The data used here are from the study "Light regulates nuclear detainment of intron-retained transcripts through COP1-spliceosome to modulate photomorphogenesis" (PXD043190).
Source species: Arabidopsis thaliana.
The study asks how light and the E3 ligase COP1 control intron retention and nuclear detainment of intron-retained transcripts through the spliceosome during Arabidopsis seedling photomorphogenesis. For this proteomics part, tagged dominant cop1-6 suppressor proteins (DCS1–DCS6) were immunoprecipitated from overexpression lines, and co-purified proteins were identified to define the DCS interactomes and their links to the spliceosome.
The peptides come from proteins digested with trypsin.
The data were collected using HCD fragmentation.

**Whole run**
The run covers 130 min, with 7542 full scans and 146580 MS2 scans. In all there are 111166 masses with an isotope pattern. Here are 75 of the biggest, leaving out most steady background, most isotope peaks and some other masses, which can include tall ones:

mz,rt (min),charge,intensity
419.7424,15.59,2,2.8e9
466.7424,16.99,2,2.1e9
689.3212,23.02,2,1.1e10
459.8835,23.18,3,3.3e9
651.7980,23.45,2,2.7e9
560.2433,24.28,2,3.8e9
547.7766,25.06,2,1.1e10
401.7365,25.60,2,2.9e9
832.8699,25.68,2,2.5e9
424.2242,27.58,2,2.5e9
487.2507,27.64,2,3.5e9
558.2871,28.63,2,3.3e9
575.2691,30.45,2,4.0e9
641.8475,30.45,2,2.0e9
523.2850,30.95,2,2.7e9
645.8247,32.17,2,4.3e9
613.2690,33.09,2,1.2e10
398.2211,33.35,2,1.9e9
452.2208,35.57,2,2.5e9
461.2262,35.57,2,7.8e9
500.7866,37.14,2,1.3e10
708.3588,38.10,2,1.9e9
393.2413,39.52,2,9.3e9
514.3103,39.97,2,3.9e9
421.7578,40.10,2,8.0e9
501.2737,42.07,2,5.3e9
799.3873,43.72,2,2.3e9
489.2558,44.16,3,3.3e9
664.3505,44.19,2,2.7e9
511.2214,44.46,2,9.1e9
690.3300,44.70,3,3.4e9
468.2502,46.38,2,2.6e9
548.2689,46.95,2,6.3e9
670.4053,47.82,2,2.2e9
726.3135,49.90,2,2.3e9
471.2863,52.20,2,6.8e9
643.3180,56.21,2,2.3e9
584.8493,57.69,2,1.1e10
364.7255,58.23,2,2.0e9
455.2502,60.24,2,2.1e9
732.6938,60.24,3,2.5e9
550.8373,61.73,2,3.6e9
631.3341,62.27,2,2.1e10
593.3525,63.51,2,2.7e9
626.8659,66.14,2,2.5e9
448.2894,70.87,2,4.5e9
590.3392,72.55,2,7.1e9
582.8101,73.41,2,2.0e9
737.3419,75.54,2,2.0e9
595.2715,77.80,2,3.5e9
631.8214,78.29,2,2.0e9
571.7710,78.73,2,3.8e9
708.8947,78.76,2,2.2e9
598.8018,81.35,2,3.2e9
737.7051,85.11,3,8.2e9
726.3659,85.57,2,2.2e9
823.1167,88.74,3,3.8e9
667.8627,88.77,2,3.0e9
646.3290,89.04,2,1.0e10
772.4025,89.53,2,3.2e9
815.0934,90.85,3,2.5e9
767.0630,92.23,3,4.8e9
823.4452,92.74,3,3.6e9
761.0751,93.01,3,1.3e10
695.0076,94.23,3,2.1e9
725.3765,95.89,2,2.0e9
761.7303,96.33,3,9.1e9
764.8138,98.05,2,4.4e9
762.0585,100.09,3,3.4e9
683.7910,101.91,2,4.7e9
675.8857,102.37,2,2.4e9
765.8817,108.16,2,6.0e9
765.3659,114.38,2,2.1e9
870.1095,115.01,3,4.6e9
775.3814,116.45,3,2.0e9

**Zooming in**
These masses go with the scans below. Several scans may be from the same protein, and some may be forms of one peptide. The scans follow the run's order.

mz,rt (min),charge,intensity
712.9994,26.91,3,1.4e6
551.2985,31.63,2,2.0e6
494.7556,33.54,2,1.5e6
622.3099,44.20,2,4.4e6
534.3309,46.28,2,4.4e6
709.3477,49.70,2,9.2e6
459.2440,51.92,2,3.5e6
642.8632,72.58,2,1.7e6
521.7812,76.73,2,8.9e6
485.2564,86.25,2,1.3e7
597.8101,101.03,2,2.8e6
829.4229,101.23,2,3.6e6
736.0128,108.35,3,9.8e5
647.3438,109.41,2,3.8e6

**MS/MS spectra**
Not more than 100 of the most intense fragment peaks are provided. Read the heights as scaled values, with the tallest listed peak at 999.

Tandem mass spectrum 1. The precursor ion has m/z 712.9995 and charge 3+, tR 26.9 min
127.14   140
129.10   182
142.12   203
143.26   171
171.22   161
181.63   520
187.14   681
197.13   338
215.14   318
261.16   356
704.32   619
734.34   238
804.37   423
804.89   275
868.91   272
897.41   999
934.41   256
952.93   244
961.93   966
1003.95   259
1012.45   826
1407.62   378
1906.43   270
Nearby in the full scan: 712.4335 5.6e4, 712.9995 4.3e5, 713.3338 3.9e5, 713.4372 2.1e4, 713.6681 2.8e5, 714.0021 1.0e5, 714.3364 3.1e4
Candidate sequences:
- ITEGESITEDKEANSSNAGGK: 90%
From: Uncharacterized protein At2g22400 (At2g22400, Q9SJZ4)
Ions assigned:
m/z 261.16: y3
m/z 734.34: y8
m/z 934.41: y10
m/z 1407.62: y14
m/z 704.32: y14++
m/z 804.37: y16++
m/z 868.91: y17++
m/z 897.41: y18++
m/z 961.93: y19++
m/z 1012.45: y20++
m/z 215.14: b2
m/z 129.10: y1-H2O
m/z 952.93: y19-H2O++
m/z 1003.95: y20-NH3++
m/z 197.13: b2-H2O
m/z 187.14: a2

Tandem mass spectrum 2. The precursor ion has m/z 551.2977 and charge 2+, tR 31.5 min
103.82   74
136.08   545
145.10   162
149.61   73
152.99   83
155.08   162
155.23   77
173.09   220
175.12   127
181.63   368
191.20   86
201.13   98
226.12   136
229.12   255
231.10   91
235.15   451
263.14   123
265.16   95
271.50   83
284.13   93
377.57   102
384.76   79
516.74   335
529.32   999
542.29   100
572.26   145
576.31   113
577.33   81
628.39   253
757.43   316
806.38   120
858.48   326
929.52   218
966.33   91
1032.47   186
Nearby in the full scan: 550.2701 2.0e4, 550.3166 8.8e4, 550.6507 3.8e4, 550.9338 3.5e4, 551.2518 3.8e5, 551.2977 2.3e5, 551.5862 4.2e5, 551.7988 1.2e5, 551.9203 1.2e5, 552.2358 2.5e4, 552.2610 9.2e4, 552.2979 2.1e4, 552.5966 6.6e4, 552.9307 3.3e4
Candidate sequences:
- ATATEVPSAVR: 99%
From: Glyceraldehyde-3-phosphate dehydrogenase GAPCP1, chloroplastic (GAPCP1, Q9SAJ6)
Ions assigned:
m/z 175.12: y1
m/z 529.32: y5
m/z 265.16: y5++
m/z 628.39: y6
m/z 757.43: y7
m/z 858.48: y8
m/z 929.52: y9
m/z 173.09: b2
m/z 155.08: b2-H2O
m/z 226.12: b3-H2O
m/z 145.10: a2
m/z 201.13: EV-CO internal
m/z 229.12: EV internal
m/z 231.10: TE internal

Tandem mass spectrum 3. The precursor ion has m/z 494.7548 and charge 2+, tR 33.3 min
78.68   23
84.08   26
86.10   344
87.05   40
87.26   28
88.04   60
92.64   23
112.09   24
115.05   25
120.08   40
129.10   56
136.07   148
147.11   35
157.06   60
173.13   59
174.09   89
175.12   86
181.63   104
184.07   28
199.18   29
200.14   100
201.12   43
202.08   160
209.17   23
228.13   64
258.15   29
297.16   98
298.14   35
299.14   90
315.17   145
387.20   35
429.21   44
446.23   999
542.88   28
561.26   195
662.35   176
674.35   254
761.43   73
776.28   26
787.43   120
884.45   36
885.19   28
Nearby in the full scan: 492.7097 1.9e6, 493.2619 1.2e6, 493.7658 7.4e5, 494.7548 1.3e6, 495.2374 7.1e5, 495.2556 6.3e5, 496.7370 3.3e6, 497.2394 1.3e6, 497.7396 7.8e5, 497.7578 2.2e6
Candidate sequences:
- NSLIDPSSR: 99%
From: Probable inactive receptor kinase At1g27190 (At1g27190, O04567)
Ions assigned:
m/z 175.12: y1
m/z 446.23: y4
m/z 561.26: y5
m/z 674.35: y6
m/z 787.43: y7
m/z 202.08: b2
m/z 315.17: b3
m/z 429.21: y4-NH3
m/z 184.07: b2-H2O
m/z 297.16: b3-H2O
m/z 298.14: b3-NH3
m/z 87.05: a1
m/z 174.09: a2
m/z 173.13: SL-CO internal
m/z 201.12: SL internal
m/z 86.10: Imm-L/I
m/z 88.04: Imm-D
m/z 112.09: Imm-R-NH3

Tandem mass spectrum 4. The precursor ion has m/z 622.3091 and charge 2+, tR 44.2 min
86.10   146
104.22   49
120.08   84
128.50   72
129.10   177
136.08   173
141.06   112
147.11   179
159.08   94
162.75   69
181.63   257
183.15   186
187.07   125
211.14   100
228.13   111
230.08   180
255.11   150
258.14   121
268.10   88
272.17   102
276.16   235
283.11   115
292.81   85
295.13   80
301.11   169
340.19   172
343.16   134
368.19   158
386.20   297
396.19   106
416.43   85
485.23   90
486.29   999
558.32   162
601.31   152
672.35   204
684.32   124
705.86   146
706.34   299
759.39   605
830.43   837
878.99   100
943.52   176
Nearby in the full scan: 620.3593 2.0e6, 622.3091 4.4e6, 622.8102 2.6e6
Candidate sequences:
- ADGGLASADPIEK: 99%
From: hypothetical protein (AT9943_LOCUS2574, A0A7G2DWY6)
Ions assigned:
m/z 147.11: y1
m/z 276.16: y2
m/z 486.29: y4
m/z 601.31: y5
m/z 672.35: y6
m/z 759.39: y7
m/z 830.43: y8
m/z 943.52: y9
m/z 187.07: b2
m/z 301.11: b4
m/z 129.10: y1-H2O
m/z 258.14: y2-H2O
m/z 283.11: b4-H2O
m/z 396.19: b5-H2O
m/z 159.08: a2
m/z 183.15: PI-CO internal
m/z 211.14: PI internal
m/z 228.13: GGL internal
m/z 230.08: DGG internal
m/z 340.19: PIE internal
m/z 343.16: DGGL internal
m/z 86.10: Imm-L/I

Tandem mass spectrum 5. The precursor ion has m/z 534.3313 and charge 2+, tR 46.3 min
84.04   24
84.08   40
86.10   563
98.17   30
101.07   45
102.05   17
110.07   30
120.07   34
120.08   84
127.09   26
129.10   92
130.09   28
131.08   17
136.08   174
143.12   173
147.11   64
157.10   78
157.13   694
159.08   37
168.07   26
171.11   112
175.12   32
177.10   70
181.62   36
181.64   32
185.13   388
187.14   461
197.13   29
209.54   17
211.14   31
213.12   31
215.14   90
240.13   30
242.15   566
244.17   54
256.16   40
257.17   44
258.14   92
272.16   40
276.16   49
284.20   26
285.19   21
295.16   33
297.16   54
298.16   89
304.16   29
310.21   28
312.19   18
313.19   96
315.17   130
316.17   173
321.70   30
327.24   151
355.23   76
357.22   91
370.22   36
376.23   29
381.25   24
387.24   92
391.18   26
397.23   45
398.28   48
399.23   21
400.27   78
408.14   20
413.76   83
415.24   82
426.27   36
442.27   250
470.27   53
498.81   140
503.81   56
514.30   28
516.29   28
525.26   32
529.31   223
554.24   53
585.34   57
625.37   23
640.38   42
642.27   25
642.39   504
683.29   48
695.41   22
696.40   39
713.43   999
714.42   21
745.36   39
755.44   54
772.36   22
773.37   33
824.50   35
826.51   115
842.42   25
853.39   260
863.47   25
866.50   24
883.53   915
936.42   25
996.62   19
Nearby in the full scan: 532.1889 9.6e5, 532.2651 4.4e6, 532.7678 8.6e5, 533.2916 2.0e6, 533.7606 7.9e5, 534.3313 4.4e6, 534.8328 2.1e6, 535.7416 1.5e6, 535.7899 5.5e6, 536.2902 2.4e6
Candidate sequences:
- ALGLALERPK: 99%
From: Citrate synthase 4, mitochondrial (CSY4, P20115)
Ions assigned:
m/z 147.11: y1
m/z 244.17: y2
m/z 400.27: y3
m/z 529.31: y4
m/z 642.39: y5
m/z 321.70: y5++
m/z 713.43: y6
m/z 357.22: y6++
m/z 826.51: y7
m/z 413.76: y7++
m/z 883.53: y8
m/z 442.27: y8++
m/z 996.62: y9
m/z 498.81: y9++
m/z 185.13: b2
m/z 242.15: b3
m/z 355.23: b4
m/z 426.27: b5
m/z 824.50: b8
m/z 129.10: y1-H2O
m/z 130.09: y1-NH3
m/z 625.37: y5-NH3
m/z 313.19: y5-NH3++
m/z 695.41: y6-H2O
m/z 696.40: y6-NH3
m/z 866.50: y8-NH3
m/z 157.13: a2
m/z 327.24: a4
m/z 398.28: a5
m/z 143.12: LG-CO internal
m/z 171.11: LG internal
m/z 284.20: LGL internal
m/z 399.23: LER internal
m/z 470.27: ALER internal
m/z 84.04: Imm-E-H2O
m/z 84.08: Imm-K-NH3
m/z 86.10: Imm-L/I
m/z 102.05: Imm-E

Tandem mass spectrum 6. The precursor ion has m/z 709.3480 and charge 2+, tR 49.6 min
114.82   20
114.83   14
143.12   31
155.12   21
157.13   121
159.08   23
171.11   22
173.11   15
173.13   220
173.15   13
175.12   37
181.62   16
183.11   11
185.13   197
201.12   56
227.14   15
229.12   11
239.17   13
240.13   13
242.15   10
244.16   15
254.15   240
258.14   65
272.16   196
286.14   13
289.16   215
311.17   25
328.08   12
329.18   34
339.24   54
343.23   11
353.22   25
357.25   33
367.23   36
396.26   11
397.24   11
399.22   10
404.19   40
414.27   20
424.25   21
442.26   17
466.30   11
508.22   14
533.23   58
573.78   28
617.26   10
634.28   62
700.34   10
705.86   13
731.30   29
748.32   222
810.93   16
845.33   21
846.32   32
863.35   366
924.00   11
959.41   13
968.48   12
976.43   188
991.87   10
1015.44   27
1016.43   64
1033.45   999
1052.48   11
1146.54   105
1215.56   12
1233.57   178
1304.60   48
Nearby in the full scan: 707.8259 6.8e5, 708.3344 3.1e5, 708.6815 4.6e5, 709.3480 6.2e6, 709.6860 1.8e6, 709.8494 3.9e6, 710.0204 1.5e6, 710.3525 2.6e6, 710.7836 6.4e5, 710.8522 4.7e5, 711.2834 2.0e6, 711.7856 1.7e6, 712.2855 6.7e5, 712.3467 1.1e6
Candidate sequences:
- LASIGLDNTEDNR: 99%
From: Fructose-bisphosphate aldolase 3, chloroplastic (FBA3, Q9ZU52)
Ions assigned:
m/z 175.12: y1
m/z 289.16: y2
m/z 404.19: y3
m/z 533.23: y4
m/z 634.28: y5
m/z 748.32: y6
m/z 863.35: y7
m/z 976.43: y8
m/z 1033.45: y9
m/z 1146.54: y10
m/z 573.78: y10++
m/z 1233.57: y11
m/z 1304.60: y12
m/z 185.13: b2
m/z 272.16: b3
m/z 442.26: b5
m/z 731.30: y6-NH3
m/z 845.33: y7-H2O
m/z 846.32: y7-NH3
m/z 959.41: y8-NH3
m/z 1015.44: y9-H2O
m/z 1016.43: y9-NH3
m/z 508.22: y9-H2O++
m/z 1215.56: y11-H2O
m/z 254.15: b3-H2O
m/z 367.23: b4-H2O
m/z 424.25: b5-H2O
m/z 157.13: a2
m/z 244.16: a3
m/z 414.27: a5
m/z 700.34: p-H2O++
m/z 143.12: IG-CO internal
m/z 159.08: AS internal
m/z 171.11: IG internal
m/z 173.13: SI-CO internal
m/z 183.11: SI-H2O internal
m/z 201.12: SI internal
m/z 229.12: LD internal
m/z 240.13: SIG-H2O internal
m/z 258.14: SIG internal
m/z 286.14: GLD internal
m/z 329.18: ASIG internal
m/z 399.22: IGLD internal

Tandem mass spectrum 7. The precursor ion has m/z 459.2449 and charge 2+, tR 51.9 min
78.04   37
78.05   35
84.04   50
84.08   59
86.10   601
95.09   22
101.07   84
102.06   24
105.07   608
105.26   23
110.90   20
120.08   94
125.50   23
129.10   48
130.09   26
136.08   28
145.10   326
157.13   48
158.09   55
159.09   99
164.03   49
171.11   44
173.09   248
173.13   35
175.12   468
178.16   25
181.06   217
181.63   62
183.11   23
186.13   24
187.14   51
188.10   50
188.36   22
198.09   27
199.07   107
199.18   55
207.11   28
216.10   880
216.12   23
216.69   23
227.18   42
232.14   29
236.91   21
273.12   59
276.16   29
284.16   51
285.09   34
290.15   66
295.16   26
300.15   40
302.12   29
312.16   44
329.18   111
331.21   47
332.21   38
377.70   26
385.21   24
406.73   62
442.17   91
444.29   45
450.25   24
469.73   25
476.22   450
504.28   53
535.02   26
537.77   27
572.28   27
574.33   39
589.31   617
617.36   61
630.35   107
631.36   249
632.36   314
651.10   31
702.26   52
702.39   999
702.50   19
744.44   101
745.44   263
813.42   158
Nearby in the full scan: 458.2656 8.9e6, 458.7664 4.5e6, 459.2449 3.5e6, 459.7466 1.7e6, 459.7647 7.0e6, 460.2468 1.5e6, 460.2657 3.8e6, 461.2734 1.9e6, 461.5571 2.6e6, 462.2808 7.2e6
Candidate sequences:
- SQLIWDR: 98%
From: Citrate synthase 4, mitochondrial (CSY4, P20115) (or a close relative)
Ions assigned:
m/z 175.12: y1
m/z 290.15: y2
m/z 476.22: y3
m/z 589.31: y4
m/z 295.16: y4++
m/z 702.39: y5
m/z 216.10: b2
m/z 329.18: b3
m/z 158.09: y1-NH3
m/z 273.12: y2-NH3
m/z 572.28: y4-NH3
m/z 813.42: y6-NH3
m/z 406.73: y6-H2O++
m/z 198.09: b2-H2O
m/z 199.07: b2-NH3
m/z 312.16: b3-NH3
m/z 188.10: a2
m/z 199.18: LI-CO internal
m/z 227.18: LI internal
m/z 84.04: Imm-Q-NH3
m/z 86.10: Imm-L/I
m/z 101.07: Imm-Q
m/z 159.09: Imm-W

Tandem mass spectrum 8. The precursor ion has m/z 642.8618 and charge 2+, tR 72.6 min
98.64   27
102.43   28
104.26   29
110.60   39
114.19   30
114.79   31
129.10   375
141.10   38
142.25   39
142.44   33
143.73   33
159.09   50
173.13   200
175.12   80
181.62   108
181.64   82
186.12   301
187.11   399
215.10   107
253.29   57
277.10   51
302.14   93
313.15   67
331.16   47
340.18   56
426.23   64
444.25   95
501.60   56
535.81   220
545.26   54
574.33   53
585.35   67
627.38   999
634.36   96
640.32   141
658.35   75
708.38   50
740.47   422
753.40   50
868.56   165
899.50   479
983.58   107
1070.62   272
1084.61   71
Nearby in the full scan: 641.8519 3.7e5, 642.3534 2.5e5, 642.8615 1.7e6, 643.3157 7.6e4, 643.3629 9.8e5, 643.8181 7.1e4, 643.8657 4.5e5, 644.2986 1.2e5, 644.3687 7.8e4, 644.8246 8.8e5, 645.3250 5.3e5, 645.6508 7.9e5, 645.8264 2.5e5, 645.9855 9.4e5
Candidate sequences:
- DVSDKLPELIR: 99%
From: Uncharacterized protein At2g22400 (At2g22400, Q9SJZ4)
Ions assigned:
m/z 175.12: y1
m/z 627.38: y5
m/z 740.47: y6
m/z 868.56: y7
m/z 983.58: y8
m/z 1070.62: y9
m/z 535.81: y9++
m/z 585.35: y10++
m/z 215.10: b2
m/z 302.14: b3
m/z 545.26: b5
m/z 658.35: b6
m/z 640.32: b6-H2O
m/z 187.11: a2
m/z 634.36: p-NH3++
m/z 313.15: SDK-H2O internal
m/z 331.16: SDK internal
m/z 444.25: SDKL internal

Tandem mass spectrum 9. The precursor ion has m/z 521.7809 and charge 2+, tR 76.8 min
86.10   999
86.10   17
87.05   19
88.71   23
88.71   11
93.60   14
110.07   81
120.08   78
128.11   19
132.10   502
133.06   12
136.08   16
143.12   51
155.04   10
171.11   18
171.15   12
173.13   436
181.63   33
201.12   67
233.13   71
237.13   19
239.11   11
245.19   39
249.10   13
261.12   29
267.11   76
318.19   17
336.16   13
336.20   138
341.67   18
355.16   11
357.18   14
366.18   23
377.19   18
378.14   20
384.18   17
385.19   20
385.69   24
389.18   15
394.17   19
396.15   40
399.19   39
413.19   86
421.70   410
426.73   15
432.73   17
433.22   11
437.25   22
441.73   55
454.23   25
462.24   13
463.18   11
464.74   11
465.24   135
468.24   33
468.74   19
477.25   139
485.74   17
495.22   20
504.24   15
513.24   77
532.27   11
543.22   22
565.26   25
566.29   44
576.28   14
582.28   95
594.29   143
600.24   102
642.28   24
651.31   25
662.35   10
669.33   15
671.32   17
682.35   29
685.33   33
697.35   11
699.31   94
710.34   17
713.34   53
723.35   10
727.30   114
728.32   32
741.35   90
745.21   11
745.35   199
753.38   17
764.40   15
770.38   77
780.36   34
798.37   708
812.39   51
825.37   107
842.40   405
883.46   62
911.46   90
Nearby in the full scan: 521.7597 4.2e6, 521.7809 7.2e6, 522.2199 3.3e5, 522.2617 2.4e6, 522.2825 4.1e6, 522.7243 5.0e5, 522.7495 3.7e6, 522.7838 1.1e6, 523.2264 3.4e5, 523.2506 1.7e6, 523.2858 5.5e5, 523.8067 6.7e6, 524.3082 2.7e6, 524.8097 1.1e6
Candidate sequences:
- VVHEEFGIL: 98%
From: Glyceraldehyde-3-phosphate dehydrogenase GAPCP1, chloroplastic (GAPCP1, Q9SAJ6) (or a close relative)
Ions assigned:
m/z 132.10: y1
m/z 245.19: y2
m/z 336.20: b3
m/z 465.24: b4
m/z 233.13: b4++
m/z 594.29: b5
m/z 741.35: b6
m/z 798.37: b7
m/z 911.46: b8
m/z 318.19: b3-H2O
m/z 576.28: b5-H2O
m/z 723.35: b6-H2O
m/z 780.36: b7-H2O
m/z 171.15: a2
m/z 437.25: a4
m/z 566.29: a5
m/z 770.38: a7
m/z 883.46: a8
m/z 143.12: GI-CO internal
m/z 171.11: GI internal
m/z 237.13: VH internal
m/z 239.11: HE-CO internal
m/z 249.10: HE-H2O internal
m/z 267.11: HE internal
m/z 366.18: VHE internal
m/z 378.14: HEE-H2O internal
m/z 396.15: HEE internal
m/z 463.18: EEFG internal
m/z 495.22: VHEE internal
m/z 543.22: HEEF internal
m/z 86.10: Imm-L/I
m/z 110.07: Imm-H
m/z 120.08: Imm-F

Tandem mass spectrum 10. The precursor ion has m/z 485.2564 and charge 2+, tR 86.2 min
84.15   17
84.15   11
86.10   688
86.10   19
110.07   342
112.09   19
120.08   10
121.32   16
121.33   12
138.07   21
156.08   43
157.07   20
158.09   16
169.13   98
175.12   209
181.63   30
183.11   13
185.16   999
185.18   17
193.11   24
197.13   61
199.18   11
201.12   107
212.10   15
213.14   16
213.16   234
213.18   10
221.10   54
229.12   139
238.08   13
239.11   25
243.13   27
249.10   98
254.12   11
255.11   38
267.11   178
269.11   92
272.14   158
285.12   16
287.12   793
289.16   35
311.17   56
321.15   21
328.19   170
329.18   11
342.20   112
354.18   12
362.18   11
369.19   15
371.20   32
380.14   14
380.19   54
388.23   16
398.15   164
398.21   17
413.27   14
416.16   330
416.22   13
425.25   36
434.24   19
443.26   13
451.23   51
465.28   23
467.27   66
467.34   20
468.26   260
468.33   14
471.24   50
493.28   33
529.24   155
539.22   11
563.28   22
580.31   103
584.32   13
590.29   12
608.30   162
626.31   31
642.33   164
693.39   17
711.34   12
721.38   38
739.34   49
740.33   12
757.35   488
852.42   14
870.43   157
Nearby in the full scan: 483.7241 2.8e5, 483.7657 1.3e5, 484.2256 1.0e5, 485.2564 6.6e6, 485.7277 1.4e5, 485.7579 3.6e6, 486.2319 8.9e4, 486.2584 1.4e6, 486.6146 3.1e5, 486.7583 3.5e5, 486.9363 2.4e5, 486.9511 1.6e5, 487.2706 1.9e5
Candidate sequences:
- VLDLIEHM: 99%
From: Glyceraldehyde-3-phosphate dehydrogenase GAPCP1, chloroplastic (GAPCP1, Q9SAJ6) (or a close relative)
Ions assigned:
m/z 287.12: y2
m/z 416.16: y3
m/z 529.24: y4
m/z 642.33: y5
m/z 757.35: y6
m/z 870.43: y7
m/z 213.16: b2
m/z 328.19: b3
m/z 269.11: y2-H2O
m/z 398.15: y3-H2O
m/z 739.34: y6-H2O
m/z 852.42: y7-H2O
m/z 185.16: a2
m/z 201.12: LD-CO internal
m/z 229.12: LD internal
m/z 239.11: EH-CO internal
m/z 243.13: IE internal
m/z 249.10: EH-H2O internal
m/z 267.11: EH internal
m/z 342.20: LDL internal
m/z 362.18: IEH-H2O internal
m/z 380.19: IEH internal
m/z 471.24: DLIE internal
m/z 493.28: LIEH internal
m/z 86.10: Imm-L/I
m/z 110.07: Imm-H

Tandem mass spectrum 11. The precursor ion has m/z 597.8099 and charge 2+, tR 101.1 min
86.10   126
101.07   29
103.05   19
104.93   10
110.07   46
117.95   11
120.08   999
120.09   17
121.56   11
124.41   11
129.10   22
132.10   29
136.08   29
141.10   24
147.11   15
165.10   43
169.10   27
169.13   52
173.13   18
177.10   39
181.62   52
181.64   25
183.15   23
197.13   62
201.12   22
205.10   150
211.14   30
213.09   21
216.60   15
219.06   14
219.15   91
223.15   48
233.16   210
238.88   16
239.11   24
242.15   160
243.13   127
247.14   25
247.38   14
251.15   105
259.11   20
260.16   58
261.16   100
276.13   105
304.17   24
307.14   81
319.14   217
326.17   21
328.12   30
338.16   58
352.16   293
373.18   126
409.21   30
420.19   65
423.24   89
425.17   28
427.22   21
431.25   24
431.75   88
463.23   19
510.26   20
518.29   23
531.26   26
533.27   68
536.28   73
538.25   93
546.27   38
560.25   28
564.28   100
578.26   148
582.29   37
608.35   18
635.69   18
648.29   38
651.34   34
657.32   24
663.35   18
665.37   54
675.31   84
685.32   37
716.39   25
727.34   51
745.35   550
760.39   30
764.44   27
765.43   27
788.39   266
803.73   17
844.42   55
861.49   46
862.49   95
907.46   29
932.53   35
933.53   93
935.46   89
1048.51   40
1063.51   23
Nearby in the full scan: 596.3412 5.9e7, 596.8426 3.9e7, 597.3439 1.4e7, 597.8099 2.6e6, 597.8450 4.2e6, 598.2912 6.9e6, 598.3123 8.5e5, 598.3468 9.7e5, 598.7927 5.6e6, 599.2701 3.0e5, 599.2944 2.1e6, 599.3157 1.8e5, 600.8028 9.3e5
Candidate sequences:
- HLPDDPLFQL: 99%
From: Citrate synthase 4, mitochondrial (CSY4, P20115) (or a close relative)
Ions assigned:
m/z 132.10: y1
m/z 260.16: y2
m/z 251.15: b2
m/z 463.23: b4
m/z 578.26: b5
m/z 675.31: b6
m/z 338.16: b6++
m/z 788.39: b7
m/z 935.46: b8
m/z 1063.51: b9
m/z 242.15: y2-H2O
m/z 243.13: y2-NH3
m/z 560.25: b5-H2O
m/z 223.15: a2
m/z 760.39: a7
m/z 907.46: a8
m/z 326.17: LPD internal
m/z 425.17: PDDP internal
m/z 538.25: PDDPL internal
m/z 685.32: PDDPLF internal
m/z 86.10: Imm-L/I
m/z 101.07: Imm-Q
m/z 110.07: Imm-H
m/z 120.08: Imm-F

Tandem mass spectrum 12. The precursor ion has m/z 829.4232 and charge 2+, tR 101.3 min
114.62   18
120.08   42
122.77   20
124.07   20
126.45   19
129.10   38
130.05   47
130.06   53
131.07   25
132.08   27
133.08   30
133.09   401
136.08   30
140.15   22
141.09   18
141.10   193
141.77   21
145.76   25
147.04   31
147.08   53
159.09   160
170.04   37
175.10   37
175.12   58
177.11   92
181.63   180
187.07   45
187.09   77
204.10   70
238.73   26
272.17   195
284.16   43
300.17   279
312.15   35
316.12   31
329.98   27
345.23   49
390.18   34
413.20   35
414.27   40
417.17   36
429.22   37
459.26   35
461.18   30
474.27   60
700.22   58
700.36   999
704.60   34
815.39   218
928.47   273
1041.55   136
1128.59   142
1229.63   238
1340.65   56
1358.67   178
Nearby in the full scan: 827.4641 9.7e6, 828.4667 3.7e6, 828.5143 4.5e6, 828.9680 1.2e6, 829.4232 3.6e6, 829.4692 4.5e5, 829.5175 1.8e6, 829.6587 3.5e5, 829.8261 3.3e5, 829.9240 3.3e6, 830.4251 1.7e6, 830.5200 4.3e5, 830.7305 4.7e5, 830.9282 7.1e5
Candidate sequences:
- LWETSLLDPEEGIR: 99%
From: Citrate synthase 4, mitochondrial (CSY4, P20115)
Ions assigned:
m/z 175.12: y1
m/z 345.23: y3
m/z 474.27: y4
m/z 700.36: y6
m/z 815.39: y7
m/z 928.47: y8
m/z 1041.55: y9
m/z 1128.59: y10
m/z 1229.63: y11
m/z 1358.67: y12
m/z 300.17: b2
m/z 1340.65: y12-H2O
m/z 272.17: a2
m/z 187.07: EG internal
m/z 159.09: Imm-W

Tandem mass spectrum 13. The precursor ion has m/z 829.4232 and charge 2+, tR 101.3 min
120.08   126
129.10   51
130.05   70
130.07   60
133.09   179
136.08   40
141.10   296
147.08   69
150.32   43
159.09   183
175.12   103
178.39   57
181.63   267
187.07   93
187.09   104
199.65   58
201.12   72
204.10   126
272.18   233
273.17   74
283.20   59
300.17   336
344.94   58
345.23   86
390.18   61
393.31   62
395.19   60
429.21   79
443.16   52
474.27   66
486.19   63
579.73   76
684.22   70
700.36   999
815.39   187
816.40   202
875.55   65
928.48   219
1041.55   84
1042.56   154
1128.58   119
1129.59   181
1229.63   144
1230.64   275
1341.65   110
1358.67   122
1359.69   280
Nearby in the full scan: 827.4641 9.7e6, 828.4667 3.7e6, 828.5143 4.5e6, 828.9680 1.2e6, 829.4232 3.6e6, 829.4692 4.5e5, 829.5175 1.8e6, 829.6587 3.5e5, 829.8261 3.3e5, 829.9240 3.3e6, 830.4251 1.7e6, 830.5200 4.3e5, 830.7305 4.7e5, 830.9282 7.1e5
Same precursor as scan 12 and at about the same time. The peaks in common include that scan's y4, y6, y7, y8, y9, y10, y11 and y12.
Candidate sequences:
- LWETSLLDPEEGIR: 99%
From: Citrate synthase 4, mitochondrial (CSY4, P20115)
Ions assigned:
m/z 175.12: y1
m/z 345.23: y3
m/z 474.27: y4
m/z 700.36: y6
m/z 815.39: y7
m/z 928.48: y8
m/z 1041.55: y9
m/z 1128.58: y10
m/z 1229.63: y11
m/z 1358.67: y12
m/z 300.17: b2
m/z 429.21: b3
m/z 1341.65: y12-NH3
m/z 272.18: a2
m/z 187.07: EG internal
m/z 201.12: SL internal
m/z 159.09: Imm-W

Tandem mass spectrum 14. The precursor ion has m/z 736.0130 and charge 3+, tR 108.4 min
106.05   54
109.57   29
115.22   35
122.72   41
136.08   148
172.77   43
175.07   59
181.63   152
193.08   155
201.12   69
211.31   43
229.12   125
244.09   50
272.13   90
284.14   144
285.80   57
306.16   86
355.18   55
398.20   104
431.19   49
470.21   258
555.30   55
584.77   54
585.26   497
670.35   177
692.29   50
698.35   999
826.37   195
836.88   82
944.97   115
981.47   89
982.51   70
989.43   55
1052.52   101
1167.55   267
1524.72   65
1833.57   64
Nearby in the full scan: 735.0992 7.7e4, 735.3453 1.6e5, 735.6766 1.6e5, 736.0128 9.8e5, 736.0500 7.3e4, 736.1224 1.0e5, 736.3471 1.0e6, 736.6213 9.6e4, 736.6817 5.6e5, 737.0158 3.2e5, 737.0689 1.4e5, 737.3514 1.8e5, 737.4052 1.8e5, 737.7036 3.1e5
Candidate sequences:
- RDPSEIPWADLGADYVVESS: 90%
From: Glyceraldehyde-3-phosphate dehydrogenase GAPCP1, chloroplastic (GAPCP1, Q9SAJ6)
Ions assigned:
m/z 106.05: y1
m/z 193.08: y2
m/z 272.13: b2
m/z 585.26: b5
m/z 698.35: b6
m/z 398.20: b7++
m/z 981.47: b8
m/z 1052.52: b9
m/z 1167.55: b10
m/z 175.07: y2-H2O
m/z 670.35: a6
m/z 201.12: DL-CO internal
m/z 229.12: DL internal
m/z 244.09: GAD internal
m/z 284.14: PW internal
m/z 470.21: PWAD internal
m/z 136.08: Imm-Y

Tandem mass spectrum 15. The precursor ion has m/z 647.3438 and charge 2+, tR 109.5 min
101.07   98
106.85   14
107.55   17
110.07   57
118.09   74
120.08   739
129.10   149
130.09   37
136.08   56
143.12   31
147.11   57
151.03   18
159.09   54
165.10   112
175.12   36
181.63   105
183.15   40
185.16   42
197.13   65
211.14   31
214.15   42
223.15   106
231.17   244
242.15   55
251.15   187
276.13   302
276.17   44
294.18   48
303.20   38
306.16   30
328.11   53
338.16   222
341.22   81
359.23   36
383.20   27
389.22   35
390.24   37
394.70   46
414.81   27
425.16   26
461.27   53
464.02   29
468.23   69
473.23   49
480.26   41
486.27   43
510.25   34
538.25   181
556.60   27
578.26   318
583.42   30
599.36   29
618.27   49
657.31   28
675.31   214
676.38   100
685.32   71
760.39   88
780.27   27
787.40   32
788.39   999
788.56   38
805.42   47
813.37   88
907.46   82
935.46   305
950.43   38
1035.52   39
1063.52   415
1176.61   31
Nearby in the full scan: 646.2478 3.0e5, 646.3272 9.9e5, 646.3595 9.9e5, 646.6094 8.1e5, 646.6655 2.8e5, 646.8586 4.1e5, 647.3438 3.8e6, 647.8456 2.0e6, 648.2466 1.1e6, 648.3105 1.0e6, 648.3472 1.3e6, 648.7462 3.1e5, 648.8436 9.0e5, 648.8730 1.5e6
Relative to scan 11, this peptide measures about 99.07 Da heavier. Shared peaks include that scan's b2, b5, b6, b6++, b7, b8 and b9. Shifted by that mass: scan 11's y1 to 231.17 (y2 here), y2 to 359.23 (y3 here).
Candidate sequences:
- HLPDDPLFQLV: 99%
From: Citrate synthase 4, mitochondrial (CSY4, P20115) (or a close relative)
Ions assigned:
m/z 118.09: y1
m/z 231.17: y2
m/z 359.23: y3
m/z 251.15: b2
m/z 578.26: b5
m/z 675.31: b6
m/z 338.16: b6++
m/z 788.39: b7
m/z 394.70: b7++
m/z 935.46: b8
m/z 468.23: b8++
m/z 1063.52: b9
m/z 341.22: y3-H2O
m/z 223.15: a2
m/z 760.39: a7
m/z 907.46: a8
m/z 1035.52: a9
m/z 183.15: LP-CO internal
m/z 211.14: LP internal
m/z 214.15: QL-CO internal
m/z 242.15: QL internal
m/z 276.13: FQ internal
m/z 328.11: PDD internal
m/z 389.22: LFQ internal
m/z 425.16: PDDP internal
m/z 473.23: DPLF internal
m/z 538.25: PDDPL internal
m/z 599.36: PLFQL internal
m/z 685.32: PDDPLF internal
m/z 101.07: Imm-Q
m/z 110.07: Imm-H
m/z 120.08: Imm-F

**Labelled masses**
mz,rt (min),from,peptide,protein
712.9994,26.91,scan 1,ITEGESITEDKEANSSNAGGK,Uncharacterized protein At2g22400 (Q9SJZ4)
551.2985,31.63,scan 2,ATATEVPSAVR,GAPCP1
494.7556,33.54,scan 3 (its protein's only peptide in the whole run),NSLIDPSSR,At1g27190 (rests on one peptide)
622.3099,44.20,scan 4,ADGGLASADPIEK,hypothetical protein (A0A7G2DWY6)
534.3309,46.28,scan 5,ALGLALERPK,CSY4
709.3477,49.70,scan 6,LASIGLDNTEDNR,FBA3
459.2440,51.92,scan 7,SQLIWDR,CSY4 (or a close relative)
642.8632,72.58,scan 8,DVSDKLPELIR,Uncharacterized protein At2g22400 (Q9SJZ4)
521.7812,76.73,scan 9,VVHEEFGIL,GAPCP1 (or a close relative)
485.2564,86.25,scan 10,VLDLIEHM,GAPCP1 (or a close relative)
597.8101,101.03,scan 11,HLPDDPLFQL,CSY4 (or a close relative)
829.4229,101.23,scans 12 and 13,LWETSLLDPEEGIR,CSY4
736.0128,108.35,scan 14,RDPSEIPWADLGADYVVESS,GAPCP1
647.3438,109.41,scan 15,HLPDDPLFQLV,CSY4 (or a close relative)

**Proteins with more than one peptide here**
- Scans 1 and 8: 2 peptides of Uncharacterized protein At2g22400 (At2g22400, Q9SJZ4). These scans cover residues 367-377 and 574-594 of its 837 residues.
- Scans 2, 9, 10 and 14: 4 peptides of Glyceraldehyde-3-phosphate dehydrogenase GAPCP1, chloroplastic (GAPCP1, Q9SAJ6). These scans cover residues 69-79, 164-183, 247-255 and 408-415 of its 422 residues. 2 of the peptides could also come from a close relative.
- Scans 5, 7, 11, 12, 13 and 15: 5 peptides of Citrate synthase 4, mitochondrial (CSY4, P20115). These scans cover residues 87-100, 374-384 and 441-457 of its 474 residues. 3 of the peptides could also come from a close relative.